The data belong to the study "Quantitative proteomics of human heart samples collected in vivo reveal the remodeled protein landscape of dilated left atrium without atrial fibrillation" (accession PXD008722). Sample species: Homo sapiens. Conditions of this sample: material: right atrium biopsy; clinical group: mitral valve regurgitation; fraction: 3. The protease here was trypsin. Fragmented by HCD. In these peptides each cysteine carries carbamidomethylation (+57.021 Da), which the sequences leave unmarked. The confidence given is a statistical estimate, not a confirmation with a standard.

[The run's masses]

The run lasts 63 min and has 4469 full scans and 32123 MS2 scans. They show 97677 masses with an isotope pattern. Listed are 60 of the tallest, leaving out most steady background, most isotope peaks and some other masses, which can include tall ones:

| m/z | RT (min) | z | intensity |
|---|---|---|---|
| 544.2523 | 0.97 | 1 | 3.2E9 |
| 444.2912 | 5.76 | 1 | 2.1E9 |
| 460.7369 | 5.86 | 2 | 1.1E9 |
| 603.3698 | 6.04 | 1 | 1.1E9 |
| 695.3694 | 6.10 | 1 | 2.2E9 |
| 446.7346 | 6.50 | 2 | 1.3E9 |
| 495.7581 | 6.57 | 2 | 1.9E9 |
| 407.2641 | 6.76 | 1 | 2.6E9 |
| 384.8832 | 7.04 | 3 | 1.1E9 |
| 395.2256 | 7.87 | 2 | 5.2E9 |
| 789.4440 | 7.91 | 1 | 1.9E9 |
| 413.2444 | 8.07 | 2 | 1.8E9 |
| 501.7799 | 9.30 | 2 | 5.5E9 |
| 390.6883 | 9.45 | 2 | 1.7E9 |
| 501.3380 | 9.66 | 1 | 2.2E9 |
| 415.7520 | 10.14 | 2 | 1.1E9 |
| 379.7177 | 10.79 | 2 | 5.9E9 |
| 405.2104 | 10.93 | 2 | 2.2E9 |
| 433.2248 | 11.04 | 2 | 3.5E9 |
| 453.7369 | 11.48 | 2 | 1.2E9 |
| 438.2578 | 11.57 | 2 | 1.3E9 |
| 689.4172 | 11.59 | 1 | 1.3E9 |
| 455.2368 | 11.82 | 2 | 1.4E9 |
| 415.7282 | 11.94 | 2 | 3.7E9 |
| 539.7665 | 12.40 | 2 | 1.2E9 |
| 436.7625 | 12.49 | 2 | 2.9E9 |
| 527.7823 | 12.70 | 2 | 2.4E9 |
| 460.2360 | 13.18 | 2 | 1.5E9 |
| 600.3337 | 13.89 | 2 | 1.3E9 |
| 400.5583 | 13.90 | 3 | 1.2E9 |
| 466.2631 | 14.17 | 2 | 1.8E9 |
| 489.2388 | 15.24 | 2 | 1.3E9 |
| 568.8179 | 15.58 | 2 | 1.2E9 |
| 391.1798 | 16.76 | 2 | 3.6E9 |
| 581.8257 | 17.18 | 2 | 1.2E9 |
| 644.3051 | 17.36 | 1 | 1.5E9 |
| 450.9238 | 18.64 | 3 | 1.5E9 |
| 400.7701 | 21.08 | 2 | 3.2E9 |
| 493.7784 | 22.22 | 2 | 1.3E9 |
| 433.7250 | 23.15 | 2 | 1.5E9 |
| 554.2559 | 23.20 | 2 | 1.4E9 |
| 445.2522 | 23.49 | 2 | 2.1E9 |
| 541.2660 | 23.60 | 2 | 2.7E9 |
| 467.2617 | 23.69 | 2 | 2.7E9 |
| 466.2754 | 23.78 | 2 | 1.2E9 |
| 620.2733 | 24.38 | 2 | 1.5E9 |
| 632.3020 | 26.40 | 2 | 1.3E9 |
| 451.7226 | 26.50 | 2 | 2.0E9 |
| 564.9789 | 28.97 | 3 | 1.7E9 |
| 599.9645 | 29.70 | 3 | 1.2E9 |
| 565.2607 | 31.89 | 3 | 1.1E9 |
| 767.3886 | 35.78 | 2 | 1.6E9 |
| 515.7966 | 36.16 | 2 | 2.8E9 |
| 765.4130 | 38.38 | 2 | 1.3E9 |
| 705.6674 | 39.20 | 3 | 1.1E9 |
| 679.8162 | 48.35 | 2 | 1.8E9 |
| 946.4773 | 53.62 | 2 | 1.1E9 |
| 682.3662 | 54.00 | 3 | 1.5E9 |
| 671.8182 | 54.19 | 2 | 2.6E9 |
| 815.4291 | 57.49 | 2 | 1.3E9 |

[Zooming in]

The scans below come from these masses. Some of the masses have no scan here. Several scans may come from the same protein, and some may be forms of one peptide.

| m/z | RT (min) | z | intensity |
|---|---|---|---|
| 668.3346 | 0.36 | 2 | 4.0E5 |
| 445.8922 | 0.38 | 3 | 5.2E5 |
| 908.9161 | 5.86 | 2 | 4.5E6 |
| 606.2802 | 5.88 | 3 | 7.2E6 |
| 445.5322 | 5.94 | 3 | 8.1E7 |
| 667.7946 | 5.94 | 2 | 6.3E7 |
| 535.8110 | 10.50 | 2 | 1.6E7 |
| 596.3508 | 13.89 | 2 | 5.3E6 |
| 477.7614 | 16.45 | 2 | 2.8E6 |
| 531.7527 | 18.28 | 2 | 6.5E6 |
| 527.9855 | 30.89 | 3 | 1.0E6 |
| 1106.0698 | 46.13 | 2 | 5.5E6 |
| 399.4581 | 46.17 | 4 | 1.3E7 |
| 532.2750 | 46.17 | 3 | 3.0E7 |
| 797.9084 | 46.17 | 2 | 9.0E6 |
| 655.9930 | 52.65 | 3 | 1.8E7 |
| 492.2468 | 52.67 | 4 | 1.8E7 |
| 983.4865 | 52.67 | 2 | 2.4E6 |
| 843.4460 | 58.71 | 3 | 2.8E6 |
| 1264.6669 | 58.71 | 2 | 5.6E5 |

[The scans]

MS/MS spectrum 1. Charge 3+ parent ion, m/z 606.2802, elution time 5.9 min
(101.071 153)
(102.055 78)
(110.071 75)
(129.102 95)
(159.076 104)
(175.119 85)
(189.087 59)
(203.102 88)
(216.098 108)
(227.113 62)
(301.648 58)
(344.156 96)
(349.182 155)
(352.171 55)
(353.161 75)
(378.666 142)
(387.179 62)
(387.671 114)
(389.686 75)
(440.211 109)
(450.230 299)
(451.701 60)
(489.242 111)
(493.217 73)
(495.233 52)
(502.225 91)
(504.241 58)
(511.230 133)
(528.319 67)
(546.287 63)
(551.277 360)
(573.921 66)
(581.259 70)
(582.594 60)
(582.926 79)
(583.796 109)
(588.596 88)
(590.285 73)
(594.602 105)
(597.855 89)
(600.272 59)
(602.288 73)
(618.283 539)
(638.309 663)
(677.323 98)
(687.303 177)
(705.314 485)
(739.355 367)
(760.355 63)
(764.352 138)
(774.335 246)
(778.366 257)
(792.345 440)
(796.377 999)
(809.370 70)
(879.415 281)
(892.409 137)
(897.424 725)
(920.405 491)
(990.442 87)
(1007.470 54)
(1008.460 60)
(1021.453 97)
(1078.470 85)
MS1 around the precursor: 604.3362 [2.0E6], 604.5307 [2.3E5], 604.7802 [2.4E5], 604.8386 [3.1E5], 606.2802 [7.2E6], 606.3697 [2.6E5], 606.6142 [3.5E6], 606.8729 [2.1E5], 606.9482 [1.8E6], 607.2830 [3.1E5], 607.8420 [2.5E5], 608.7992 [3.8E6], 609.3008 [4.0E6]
Annotation: 101.071 (imm Q), 102.055 (imm E), 159.076 (internal-TG), 175.119 (y1), 189.087 (internal-TS), 203.102 (internal-TT), 216.098 (internal-SQ), 227.113 (b2-NH3), 344.156 (b7-H2O^2), 349.182 (y3), 353.161 (b7^2), 387.671 (b8-H2O^2), 389.686 (y8-H2O^2), 440.211 (y9-H2O^2), 450.230 (y4), 451.701 (b9-H2O^2), 489.242 (b5), 502.225 (b10-H2O^2), 504.241 (y10-H2O^2), 511.230 (b10^2), 551.277 (y5), 581.259 (b12-H2O^2), 590.285 (a6), 600.272 (y12^2), 618.283 (b6), 638.309 (y6), 677.323 (a7), 687.303 (b7-H2O), 705.314 (b7), 739.355 (y7), 764.352 (a8), 774.335 (b8-H2O), 778.366 (y8-H2O), 792.345 (b8), 796.377 (y8), 879.415 (y9-H2O), 892.409 (a9), 897.424 (y9), 920.405 (b9), 1007.470 (y10-H2O), 1008.460 (y10-NH3), 1021.453 (b10), 1078.470 (b11)
Candidate: SRTGSESSQTGTSTTSSR
Match confidence: firm
From: Eukaryotic translation initiation factor 4B (EIF4B, P23588)

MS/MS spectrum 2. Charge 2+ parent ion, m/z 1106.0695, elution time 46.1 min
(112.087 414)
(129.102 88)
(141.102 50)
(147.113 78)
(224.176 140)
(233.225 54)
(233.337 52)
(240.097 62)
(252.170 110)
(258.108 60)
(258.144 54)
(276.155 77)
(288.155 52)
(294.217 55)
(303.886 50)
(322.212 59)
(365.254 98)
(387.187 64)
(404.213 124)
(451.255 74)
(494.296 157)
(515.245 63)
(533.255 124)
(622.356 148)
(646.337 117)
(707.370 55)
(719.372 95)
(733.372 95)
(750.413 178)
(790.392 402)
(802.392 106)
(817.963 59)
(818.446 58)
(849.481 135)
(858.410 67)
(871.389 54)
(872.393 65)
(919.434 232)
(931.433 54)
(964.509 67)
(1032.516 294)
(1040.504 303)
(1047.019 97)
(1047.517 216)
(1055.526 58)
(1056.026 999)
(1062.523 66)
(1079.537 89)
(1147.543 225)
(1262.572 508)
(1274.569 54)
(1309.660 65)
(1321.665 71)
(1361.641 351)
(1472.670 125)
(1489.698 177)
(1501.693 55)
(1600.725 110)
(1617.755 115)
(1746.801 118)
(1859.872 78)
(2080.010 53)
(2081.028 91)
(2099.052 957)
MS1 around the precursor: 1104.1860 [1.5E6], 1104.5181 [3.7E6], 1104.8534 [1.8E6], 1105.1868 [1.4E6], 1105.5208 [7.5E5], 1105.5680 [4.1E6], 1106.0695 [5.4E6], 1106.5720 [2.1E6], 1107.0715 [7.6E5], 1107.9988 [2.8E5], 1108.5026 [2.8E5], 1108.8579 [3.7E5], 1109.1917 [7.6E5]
Annotation: no ion series assigned
Candidate: unknown

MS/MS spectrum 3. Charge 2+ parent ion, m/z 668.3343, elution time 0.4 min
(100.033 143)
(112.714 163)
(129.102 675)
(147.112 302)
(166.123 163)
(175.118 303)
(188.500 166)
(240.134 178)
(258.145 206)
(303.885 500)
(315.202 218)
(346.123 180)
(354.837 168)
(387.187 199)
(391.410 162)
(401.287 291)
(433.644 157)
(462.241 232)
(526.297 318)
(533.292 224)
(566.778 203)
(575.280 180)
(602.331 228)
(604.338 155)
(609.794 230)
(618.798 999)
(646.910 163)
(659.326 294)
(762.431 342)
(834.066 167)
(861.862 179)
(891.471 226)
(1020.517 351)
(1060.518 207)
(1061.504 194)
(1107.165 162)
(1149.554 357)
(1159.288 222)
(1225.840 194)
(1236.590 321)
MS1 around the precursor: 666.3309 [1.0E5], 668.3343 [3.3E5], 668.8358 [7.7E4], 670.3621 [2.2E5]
Annotation: 129.102 (y1-H2O), 147.112 (y1), 258.145 (y2-H2O), 346.123 (internal-SEE), 387.187 (y3-H2O), 533.292 (y4), 566.778 (y9-NH3^2), 575.280 (y9^2), 609.794 (y10-H2O^2), 618.798 (y10^2), 659.326 (p-H2O^2), 762.431 (y6), 891.471 (y7), 1020.517 (y8), 1060.518 (b9), 1149.554 (y9), 1236.590 (y10)
Candidate: VSEEETKKEEK
Match confidence: firm
From: Protein NOXP20 (FAM114A1, Q8IWE2)

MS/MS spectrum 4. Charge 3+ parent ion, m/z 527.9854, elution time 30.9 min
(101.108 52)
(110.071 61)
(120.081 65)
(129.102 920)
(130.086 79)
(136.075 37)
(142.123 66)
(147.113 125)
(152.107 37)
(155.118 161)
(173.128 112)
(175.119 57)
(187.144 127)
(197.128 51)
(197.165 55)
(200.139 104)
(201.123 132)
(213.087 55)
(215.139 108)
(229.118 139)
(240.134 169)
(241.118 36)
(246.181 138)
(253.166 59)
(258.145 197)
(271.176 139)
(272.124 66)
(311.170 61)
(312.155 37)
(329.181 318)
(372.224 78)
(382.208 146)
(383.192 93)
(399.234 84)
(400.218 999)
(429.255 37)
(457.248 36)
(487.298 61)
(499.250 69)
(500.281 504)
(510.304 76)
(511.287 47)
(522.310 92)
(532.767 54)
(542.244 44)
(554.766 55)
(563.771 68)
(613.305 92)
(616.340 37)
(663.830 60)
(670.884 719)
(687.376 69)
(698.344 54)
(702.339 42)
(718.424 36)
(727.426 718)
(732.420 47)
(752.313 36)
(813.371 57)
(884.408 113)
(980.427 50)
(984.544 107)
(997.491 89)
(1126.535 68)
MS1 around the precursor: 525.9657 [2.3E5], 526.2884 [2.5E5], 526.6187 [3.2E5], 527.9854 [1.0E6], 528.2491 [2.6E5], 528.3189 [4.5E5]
Annotation: 101.108 (a1), 175.119 (y1), 487.298 (y4), 522.310 (p-NH3^3), 616.340 (y5), 670.884 (y12^2), 687.376 (y6), 718.424 (y13-H2O^2), 727.426 (y13^2), 984.544 (y9)
Candidate: KLSLRPTVAELQAR
Match confidence: firm
From: Phosphatase and actin regulator 2 (PHACTR2, O75167)

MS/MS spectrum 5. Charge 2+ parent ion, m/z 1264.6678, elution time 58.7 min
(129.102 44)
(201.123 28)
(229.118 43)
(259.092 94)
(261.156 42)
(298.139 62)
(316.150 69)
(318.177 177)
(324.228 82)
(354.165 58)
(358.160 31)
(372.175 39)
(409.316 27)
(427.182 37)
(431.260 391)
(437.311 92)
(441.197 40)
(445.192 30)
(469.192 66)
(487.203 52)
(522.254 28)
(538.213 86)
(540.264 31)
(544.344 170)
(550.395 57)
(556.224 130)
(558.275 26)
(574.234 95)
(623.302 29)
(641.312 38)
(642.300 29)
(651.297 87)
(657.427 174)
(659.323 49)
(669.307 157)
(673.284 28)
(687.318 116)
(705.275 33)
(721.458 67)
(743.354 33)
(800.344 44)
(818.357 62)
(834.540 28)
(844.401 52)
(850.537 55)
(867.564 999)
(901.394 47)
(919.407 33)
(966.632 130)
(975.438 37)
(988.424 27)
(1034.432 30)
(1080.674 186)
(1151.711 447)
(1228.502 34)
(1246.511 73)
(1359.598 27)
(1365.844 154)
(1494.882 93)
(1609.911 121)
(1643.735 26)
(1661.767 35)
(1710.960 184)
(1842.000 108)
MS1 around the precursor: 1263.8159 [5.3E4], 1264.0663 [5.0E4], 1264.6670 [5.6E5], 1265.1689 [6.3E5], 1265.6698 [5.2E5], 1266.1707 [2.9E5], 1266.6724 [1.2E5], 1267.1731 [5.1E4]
Annotation: 129.102 (y1-H2O), 201.123 (internal-SL), 229.118 (internal-LD), 259.092 (b2), 261.156 (y2), 298.139 (internal-LDS-H2O), 316.150 (internal-LDS), 318.177 (y3), 324.228 (internal-PIL), 354.165 (b3-H2O), 358.160 (internal-ELD), 372.175 (b3), 431.260 (y4), 437.311 (internal-PILI), 445.192 (internal-ELDS), 469.192 (b4-H2O), 487.203 (b4), 544.344 (y5), 550.395 (internal-PILIL), 556.224 (b5-H2O), 574.234 (b5), 657.427 (y6), 659.323 (a6), 669.307 (b6-H2O), 687.318 (b6), 800.344 (b7-H2O), 818.357 (b7), 850.537 (y8-NH3), 867.564 (y8), 901.394 (b8-H2O), 919.407 (b8), 966.632 (y9), 1034.432 (b9), 1080.674 (y10), 1151.711 (y11), 1246.511 (b11-H2O), 1359.598 (b12-H2O), 1365.844 (y13), 1494.882 (y14), 1609.911 (y15), 1643.735 (b15-H2O), 1661.767 (b15), 1710.960 (y16), 1842.000 (y17)
Candidate: EELDSLMTDETIANVPILILGNK
Match confidence: good
From: Small COPII coat GTPase SAR1B (SAR1B, Q9Y6B6)

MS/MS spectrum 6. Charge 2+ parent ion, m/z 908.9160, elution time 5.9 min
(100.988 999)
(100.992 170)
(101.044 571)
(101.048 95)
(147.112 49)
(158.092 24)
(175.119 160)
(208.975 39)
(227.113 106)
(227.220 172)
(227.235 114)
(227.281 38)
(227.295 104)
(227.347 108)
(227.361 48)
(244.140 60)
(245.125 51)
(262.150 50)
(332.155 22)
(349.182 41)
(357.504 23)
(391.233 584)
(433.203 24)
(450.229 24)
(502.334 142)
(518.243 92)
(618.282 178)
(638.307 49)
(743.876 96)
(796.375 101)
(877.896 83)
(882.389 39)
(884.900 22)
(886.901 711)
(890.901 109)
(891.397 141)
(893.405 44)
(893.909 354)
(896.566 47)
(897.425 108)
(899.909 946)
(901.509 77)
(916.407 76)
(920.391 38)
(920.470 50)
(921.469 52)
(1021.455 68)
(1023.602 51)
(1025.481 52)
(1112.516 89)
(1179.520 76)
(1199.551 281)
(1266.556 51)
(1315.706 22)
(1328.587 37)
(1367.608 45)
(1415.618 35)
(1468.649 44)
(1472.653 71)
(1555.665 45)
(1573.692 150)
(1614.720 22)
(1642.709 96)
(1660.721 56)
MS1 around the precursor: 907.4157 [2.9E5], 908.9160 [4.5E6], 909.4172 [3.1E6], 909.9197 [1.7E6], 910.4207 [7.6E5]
The same neutral mass as scan 1, at another charge and at about the same time. The peaks in common include that scan's b6, b10, y1, y3, y4, y6, y8 and y9.
Annotation: 158.092 (y1-NH3), 175.119 (y1), 227.113 (b2-NH3), 244.140 (b2), 245.125 (y2-NH3), 262.150 (y2), 332.155 (y3-NH3), 349.182 (y3), 433.203 (y4-NH3), 450.229 (y4), 618.282 (b6), 638.307 (y6), 796.375 (y8), 897.425 (y9), 899.909 (p-H2O^2), 1021.455 (b10), 1025.481 (y10), 1112.516 (y11), 1179.520 (b12), 1199.551 (y12), 1266.556 (b13), 1328.587 (y13), 1367.608 (b14), 1415.618 (y14), 1468.649 (b15), 1472.653 (y15), 1555.665 (b16), 1573.692 (y16), 1614.720 (a17), 1642.709 (b17)
Candidate: SRTGSESSQTGTSTTSSR
Match confidence: firm
From: Eukaryotic translation initiation factor 4B (EIF4B, P23588)

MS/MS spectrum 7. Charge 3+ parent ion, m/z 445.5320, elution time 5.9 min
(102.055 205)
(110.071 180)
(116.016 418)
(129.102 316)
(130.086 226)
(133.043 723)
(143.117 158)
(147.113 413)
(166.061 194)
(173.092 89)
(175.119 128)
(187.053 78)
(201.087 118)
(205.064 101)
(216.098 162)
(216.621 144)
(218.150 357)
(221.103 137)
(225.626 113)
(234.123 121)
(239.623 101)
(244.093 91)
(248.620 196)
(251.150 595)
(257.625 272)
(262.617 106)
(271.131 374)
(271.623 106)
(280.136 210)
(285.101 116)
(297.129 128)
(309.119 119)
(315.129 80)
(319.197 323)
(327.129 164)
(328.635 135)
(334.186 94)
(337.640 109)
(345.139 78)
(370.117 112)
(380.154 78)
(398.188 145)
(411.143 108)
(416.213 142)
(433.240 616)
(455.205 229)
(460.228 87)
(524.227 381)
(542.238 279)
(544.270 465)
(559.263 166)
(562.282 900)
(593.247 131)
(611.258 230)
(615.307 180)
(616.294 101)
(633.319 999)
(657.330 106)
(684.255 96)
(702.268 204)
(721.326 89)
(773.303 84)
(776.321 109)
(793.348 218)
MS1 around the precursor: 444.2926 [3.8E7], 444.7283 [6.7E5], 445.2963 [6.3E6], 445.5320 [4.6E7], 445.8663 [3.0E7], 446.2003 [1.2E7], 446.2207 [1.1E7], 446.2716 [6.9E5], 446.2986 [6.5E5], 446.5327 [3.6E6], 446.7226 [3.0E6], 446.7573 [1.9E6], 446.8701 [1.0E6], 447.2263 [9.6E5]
Annotation: 102.055 (imm E), 110.071 (imm H), 129.102 (y1-H2O), 130.086 (y1-NH3), 133.043 (imm C(cam)), 147.113 (y1), 173.092 (internal-TA), 201.087 (internal-AE), 205.064 (internal-M[Oxidation]G), 216.098 (internal-NT), 218.150 (y2), 244.093 (internal-EN), 251.150 (b2), 262.617 (b5-H2O^2), 271.623 (b5^2), 285.101 (internal-HM[Oxidation]), 315.129 (internal-AEN), 319.197 (y3), 327.129 (internal-ENT-H2O), 334.186 (b3-CH4SO), 345.139 (internal-ENT), 398.188 (b3), 416.213 (y4-NH3), 433.240 (y4), 455.205 (b4), 524.227 (b5-H2O), 542.238 (b5), 544.270 (y5-H2O), 562.282 (y5), 611.258 (y11^2), 615.307 (y6-H2O), 616.294 (y6-NH3), 633.319 (y6), 684.255 (b6-H2O), 702.268 (b6), 773.303 (b7), 776.321 (y7-NH3), 793.348 (y7)
Candidate: IHM[Oxidation]GSCAENTAK
Match confidence: firm
From: Acetyl-CoA acetyltransferase, mitochondrial (ACAT1, P24752)

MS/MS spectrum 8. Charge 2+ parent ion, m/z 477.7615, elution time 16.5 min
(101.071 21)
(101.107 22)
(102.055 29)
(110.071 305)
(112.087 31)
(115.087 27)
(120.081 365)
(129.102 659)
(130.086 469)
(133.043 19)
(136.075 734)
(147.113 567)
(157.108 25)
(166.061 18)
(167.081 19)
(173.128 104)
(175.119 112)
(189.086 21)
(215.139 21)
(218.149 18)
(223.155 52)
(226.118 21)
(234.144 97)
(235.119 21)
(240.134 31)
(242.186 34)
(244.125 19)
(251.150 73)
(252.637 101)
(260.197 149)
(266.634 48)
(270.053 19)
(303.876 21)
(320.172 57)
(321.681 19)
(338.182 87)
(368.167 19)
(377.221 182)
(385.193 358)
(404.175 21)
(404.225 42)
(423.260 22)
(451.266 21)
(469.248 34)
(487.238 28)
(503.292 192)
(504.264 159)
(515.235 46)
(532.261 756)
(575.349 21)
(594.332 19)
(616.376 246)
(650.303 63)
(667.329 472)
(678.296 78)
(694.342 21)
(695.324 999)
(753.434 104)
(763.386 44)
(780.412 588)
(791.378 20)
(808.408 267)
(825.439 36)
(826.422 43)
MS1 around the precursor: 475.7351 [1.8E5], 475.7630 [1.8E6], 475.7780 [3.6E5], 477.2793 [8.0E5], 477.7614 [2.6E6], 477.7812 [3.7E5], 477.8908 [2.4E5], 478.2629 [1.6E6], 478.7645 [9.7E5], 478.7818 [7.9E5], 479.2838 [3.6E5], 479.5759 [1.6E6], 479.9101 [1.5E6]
Annotation: 101.107 (imm K), 112.087 (imm R-NH3), 120.081 (imm F), 129.102 (y1-H2O), 130.086 (y1-NH3), 136.075 (imm Y), 147.113 (y1), 242.186 (y2-H2O), 260.197 (y2), 266.634 (b4^2), 368.167 (b3-NH3), 385.193 (b3), 423.260 (y3), 469.248 (p-NH3^2), 504.264 (a4), 515.235 (b4-NH3), 532.261 (b4), 667.329 (a5), 678.296 (b5-NH3), 695.324 (b5), 780.412 (a6), 791.378 (b6-NH3), 808.408 (b6)
Candidate: RNNFYIK
Match confidence: firm
From: Band 4.1-like protein 3 (EPB41L3, Q9Y2J2)

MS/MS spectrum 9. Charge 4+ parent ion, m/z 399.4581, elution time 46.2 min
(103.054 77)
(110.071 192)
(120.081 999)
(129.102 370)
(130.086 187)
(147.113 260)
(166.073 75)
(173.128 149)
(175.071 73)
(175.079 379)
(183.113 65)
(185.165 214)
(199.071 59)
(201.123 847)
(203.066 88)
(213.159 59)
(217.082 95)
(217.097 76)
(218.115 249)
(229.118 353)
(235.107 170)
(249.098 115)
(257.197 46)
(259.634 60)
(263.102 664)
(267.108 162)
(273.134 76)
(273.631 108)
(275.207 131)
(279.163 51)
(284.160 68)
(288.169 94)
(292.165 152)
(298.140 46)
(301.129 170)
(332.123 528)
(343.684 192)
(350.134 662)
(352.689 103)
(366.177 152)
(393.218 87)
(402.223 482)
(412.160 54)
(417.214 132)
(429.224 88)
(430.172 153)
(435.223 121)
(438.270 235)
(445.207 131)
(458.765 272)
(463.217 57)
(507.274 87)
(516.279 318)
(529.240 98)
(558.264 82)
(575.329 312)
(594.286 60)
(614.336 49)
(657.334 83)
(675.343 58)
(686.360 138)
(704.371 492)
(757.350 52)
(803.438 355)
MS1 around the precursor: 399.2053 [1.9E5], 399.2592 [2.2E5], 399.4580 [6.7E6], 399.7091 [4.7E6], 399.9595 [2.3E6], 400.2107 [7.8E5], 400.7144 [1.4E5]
Annotation: 110.071 (imm H), 120.081 (imm F), 129.102 (y1-H2O), 130.086 (y1-NH3), 147.113 (y1), 173.128 (internal-SL-CO), 175.071 (internal-DS-CO), 183.113 (internal-SL-H2O), 185.165 (internal-LV-CO), 199.071 (internal-TD-H2O), 201.123 (internal-SL), 203.066 (internal-DS), 213.159 (internal-LV), 217.082 (internal-TD), 229.118 (internal-DL), 235.107 (a2), 249.098 (internal-EH-H2O), 257.197 (y2-H2O), 263.102 (b2), 267.108 (internal-EH), 273.134 (internal-HY-CO), 275.207 (y2), 288.169 (y4^2), 292.165 (internal-YK), 301.129 (internal-HY), 332.123 (b3-H2O), 343.684 (y5-H2O^2), 350.134 (b3), 352.689 (y5^2), 366.177 (internal-VEH), 393.218 (y6-H2O^2), 402.223 (y6^2), 412.160 (internal-EHY-H2O), 429.224 (internal-HYK), 430.172 (internal-EHY), 435.223 (a4), 438.270 (y3), 445.207 (b4-H2O), 458.765 (y7^2), 463.217 (b4), 507.274 (y8-H2O^2), 516.279 (y8^2), 529.240 (internal-VEHY), 558.264 (internal-EHYK), 575.329 (y4), 614.336 (y10-H2O^2), 686.360 (y5-H2O), 704.371 (y5), 803.438 (y6)
Candidate: FDSLTDLVEHYKK
Match confidence: firm
From: Tyrosine-protein phosphatase non-receptor type 11 (PTPN11, Q06124)

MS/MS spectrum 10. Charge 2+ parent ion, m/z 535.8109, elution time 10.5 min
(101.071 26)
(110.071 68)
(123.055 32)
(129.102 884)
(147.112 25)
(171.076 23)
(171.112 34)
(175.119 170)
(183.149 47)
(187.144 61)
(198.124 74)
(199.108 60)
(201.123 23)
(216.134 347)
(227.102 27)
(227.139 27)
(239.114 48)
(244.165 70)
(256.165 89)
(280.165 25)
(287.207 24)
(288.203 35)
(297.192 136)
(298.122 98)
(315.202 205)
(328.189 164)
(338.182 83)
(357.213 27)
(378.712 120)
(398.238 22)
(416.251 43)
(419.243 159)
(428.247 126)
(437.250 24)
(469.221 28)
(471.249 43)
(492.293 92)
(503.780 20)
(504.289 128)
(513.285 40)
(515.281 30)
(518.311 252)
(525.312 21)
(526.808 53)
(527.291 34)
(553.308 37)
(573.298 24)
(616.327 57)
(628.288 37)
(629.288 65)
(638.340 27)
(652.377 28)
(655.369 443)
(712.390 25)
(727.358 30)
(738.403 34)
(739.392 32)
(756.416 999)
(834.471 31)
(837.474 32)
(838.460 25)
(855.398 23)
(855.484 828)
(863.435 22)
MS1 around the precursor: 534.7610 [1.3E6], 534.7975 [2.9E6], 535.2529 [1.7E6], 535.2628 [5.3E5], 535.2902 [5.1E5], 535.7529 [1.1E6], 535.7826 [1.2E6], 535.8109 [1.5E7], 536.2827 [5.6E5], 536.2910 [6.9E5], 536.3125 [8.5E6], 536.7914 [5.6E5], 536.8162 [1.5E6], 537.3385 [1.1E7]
Annotation: 110.071 (imm H), 175.119 (y1), 198.124 (b2-H2O), 199.108 (b2-NH3), 201.123 (internal-VT), 216.134 (b2), 239.114 (internal-TH), 287.207 (a3), 288.203 (y2), 297.192 (b3-H2O), 315.202 (b3), 328.189 (y5^2), 338.182 (internal-VTH), 378.712 (y6^2), 398.238 (b4-H2O), 416.251 (b4), 419.243 (y3), 428.247 (y7^2), 437.250 (internal-VTHV), 469.221 (internal-THVM), 492.293 (y8^2), 518.311 (y4), 525.312 (a5), 526.808 (p-H2O^2), 527.291 (p-NH3^2), 553.308 (b5), 638.340 (y5-NH3), 652.377 (b6), 655.369 (y5), 738.403 (y6-H2O), 739.392 (y6-NH3), 756.416 (y6), 837.474 (y7-H2O), 838.460 (y7-NH3), 855.484 (y7)
Candidate: SKVTHVMIR
Match confidence: firm
From: Tyrosine-protein phosphatase non-receptor type 11 (PTPN11, Q06124)

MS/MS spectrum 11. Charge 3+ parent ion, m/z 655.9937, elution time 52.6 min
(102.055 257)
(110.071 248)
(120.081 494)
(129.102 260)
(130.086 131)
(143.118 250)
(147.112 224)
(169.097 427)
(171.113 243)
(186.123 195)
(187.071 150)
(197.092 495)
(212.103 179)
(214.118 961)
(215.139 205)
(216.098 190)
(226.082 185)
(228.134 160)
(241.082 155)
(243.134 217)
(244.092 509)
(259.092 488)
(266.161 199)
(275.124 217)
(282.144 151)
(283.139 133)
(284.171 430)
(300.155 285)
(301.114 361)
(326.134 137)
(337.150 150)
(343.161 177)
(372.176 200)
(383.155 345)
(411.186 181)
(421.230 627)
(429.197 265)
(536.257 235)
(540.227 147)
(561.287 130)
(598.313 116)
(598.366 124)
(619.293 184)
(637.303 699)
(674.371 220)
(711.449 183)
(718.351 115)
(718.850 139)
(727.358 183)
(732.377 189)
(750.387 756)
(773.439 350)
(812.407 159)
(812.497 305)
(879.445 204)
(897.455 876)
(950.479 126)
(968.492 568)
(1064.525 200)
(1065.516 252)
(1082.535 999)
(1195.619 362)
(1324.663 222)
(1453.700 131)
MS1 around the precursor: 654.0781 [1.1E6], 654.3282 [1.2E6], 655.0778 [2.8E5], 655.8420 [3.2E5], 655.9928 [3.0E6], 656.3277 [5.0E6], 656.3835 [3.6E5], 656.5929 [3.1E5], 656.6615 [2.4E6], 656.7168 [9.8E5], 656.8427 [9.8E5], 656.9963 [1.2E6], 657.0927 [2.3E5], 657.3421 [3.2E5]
Annotation: 102.055 (imm E), 110.071 (imm H), 120.081 (imm F), 129.102 (y1-H2O), 130.086 (y1-NH3), 143.118 (internal-GL-CO), 147.112 (y1), 171.113 (internal-GL), 186.123 (a2), 187.071 (internal-EG), 197.092 (b2-NH3), 214.118 (b2), 215.139 (internal-LT), 216.098 (internal-NE-CO), 226.082 (internal-NE-H2O), 228.134 (internal-IN), 241.082 (internal-EE-H2O), 243.134 (internal-LE), 244.092 (internal-NE), 259.092 (internal-EE), 266.161 (y2-H2O), 275.124 (internal-HH), 282.144 (internal-EGL-H2O), 284.171 (y2), 300.155 (internal-EGL), 301.114 (internal-NEG), 326.134 (b3-NH3), 343.161 (b3), 372.176 (internal-LEE), 383.155 (b4-NH3), 421.230 (y3), 429.197 (internal-EGLE), 536.257 (y4), 598.313 (y10^2), 619.293 (y5-H2O), 637.303 (y5), 718.351 (y12-H2O^2), 718.850 (y12-H2O^2 isotope), 727.358 (y12^2), 732.377 (y6-H2O), 750.387 (y6), 812.407 (y14^2), 879.445 (y7-H2O), 897.455 (y7), 950.479 (y8-H2O), 968.492 (y8), 1064.525 (y9-H2O), 1065.516 (y9-NH3), 1082.535 (y9), 1195.619 (y10), 1324.663 (y11), 1453.700 (y12)
Candidate: VNEGLEEINAFLTDHHK
Match confidence: firm
From: PI-PLC X domain-containing protein 3 (PLCXD3, Q63HM9)

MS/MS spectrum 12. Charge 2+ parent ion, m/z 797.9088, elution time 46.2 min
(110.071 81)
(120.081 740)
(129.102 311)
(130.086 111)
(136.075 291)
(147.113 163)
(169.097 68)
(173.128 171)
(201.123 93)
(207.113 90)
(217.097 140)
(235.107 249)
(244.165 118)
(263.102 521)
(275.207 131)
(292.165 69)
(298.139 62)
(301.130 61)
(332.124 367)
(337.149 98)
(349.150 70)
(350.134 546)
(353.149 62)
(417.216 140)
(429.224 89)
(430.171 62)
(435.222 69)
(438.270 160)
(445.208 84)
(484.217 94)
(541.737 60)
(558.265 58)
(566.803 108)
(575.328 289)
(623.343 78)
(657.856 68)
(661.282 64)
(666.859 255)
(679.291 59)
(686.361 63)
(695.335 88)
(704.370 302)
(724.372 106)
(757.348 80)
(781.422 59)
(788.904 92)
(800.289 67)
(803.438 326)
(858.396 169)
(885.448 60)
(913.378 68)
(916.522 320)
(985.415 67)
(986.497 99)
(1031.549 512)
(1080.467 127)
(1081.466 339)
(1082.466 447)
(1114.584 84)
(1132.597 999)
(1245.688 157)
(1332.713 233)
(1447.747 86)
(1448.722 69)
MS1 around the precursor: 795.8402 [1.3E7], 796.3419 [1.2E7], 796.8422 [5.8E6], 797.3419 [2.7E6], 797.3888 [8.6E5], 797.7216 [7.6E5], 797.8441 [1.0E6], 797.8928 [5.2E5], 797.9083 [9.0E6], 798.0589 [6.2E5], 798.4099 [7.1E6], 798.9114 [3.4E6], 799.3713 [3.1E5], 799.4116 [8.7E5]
The same neutral mass as scan 9, at another charge and at about the same time. The peaks in common include that scan's b2, b3, y1, y2, y3, y4, y5 and y6.
Annotation: 110.071 (imm H), 120.081 (imm F), 129.102 (y1-H2O), 130.086 (y1-NH3), 136.075 (imm Y), 147.113 (y1), 173.128 (internal-SL-CO), 201.123 (internal-SL), 235.107 (a2), 263.102 (b2), 275.207 (y2), 292.165 (internal-YK), 301.130 (internal-HY), 332.124 (b3-H2O), 350.134 (b3), 429.224 (internal-HYK), 430.171 (internal-EHY), 438.270 (y3), 445.208 (b4-H2O), 558.265 (internal-EHYK), 566.803 (y9^2), 575.328 (y4), 623.343 (y10^2), 657.856 (y11-H2O^2), 661.282 (b6-H2O), 666.859 (y11^2), 679.291 (b6), 686.361 (y5-H2O), 704.370 (y5), 724.372 (y12^2), 788.904 (p-H2O^2), 803.438 (y6), 916.522 (y7), 1031.549 (y8), 1114.584 (y9-H2O), 1132.597 (y9), 1245.688 (y10), 1332.713 (y11), 1447.747 (y12)
Candidate: FDSLTDLVEHYKK
Match confidence: firm
From: Tyrosine-protein phosphatase non-receptor type 11 (PTPN11, Q06124)

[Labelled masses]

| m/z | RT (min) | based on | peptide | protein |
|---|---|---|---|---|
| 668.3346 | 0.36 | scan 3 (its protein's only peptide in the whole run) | VSEEETKKEEK | FAM114A1 (rests on one peptide) |
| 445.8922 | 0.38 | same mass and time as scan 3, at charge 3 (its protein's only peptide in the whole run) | VSEEETKKEEK | FAM114A1 (rests on one peptide) |
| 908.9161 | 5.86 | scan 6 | SRTGSESSQTGTSTTSSR | EIF4B |
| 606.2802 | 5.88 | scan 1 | SRTGSESSQTGTSTTSSR | EIF4B |
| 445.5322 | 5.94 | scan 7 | IHM[Oxidation]GSCAENTAK | ACAT1 |
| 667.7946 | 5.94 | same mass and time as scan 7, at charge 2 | IHM[Oxidation]GSCAENTAK | ACAT1 |
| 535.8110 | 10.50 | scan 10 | SKVTHVMIR | PTPN11 |
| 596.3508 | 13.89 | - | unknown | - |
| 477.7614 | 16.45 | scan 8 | RNNFYIK | EPB41L3 |
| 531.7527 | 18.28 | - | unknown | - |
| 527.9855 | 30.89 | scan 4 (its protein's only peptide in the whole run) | KLSLRPTVAELQAR | PHACTR2 (rests on one peptide) |
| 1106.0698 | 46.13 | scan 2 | unknown | - |
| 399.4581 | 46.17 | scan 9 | FDSLTDLVEHYKK | PTPN11 |
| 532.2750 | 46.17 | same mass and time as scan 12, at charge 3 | FDSLTDLVEHYKK | PTPN11 |
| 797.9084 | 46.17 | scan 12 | FDSLTDLVEHYKK | PTPN11 |
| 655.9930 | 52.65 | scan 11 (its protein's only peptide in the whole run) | VNEGLEEINAFLTDHHK | PLCXD3 (rests on one peptide) |
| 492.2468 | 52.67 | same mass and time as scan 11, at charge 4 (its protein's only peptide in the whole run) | VNEGLEEINAFLTDHHK | PLCXD3 (rests on one peptide) |
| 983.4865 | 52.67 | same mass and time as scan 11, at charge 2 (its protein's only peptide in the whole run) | VNEGLEEINAFLTDHHK | PLCXD3 (rests on one peptide) |
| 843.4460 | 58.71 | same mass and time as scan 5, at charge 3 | EELDSLMTDETIANVPILILGNK | SAR1B |
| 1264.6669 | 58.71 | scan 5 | EELDSLMTDETIANVPILILGNK | SAR1B |

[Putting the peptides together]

- Scans 9, 10 and 12: 2 peptides of Tyrosine-protein phosphatase non-receptor type 11 (PTPN11, Q06124). These scans cover residues 165-173 and 187-199 of its 593 residues.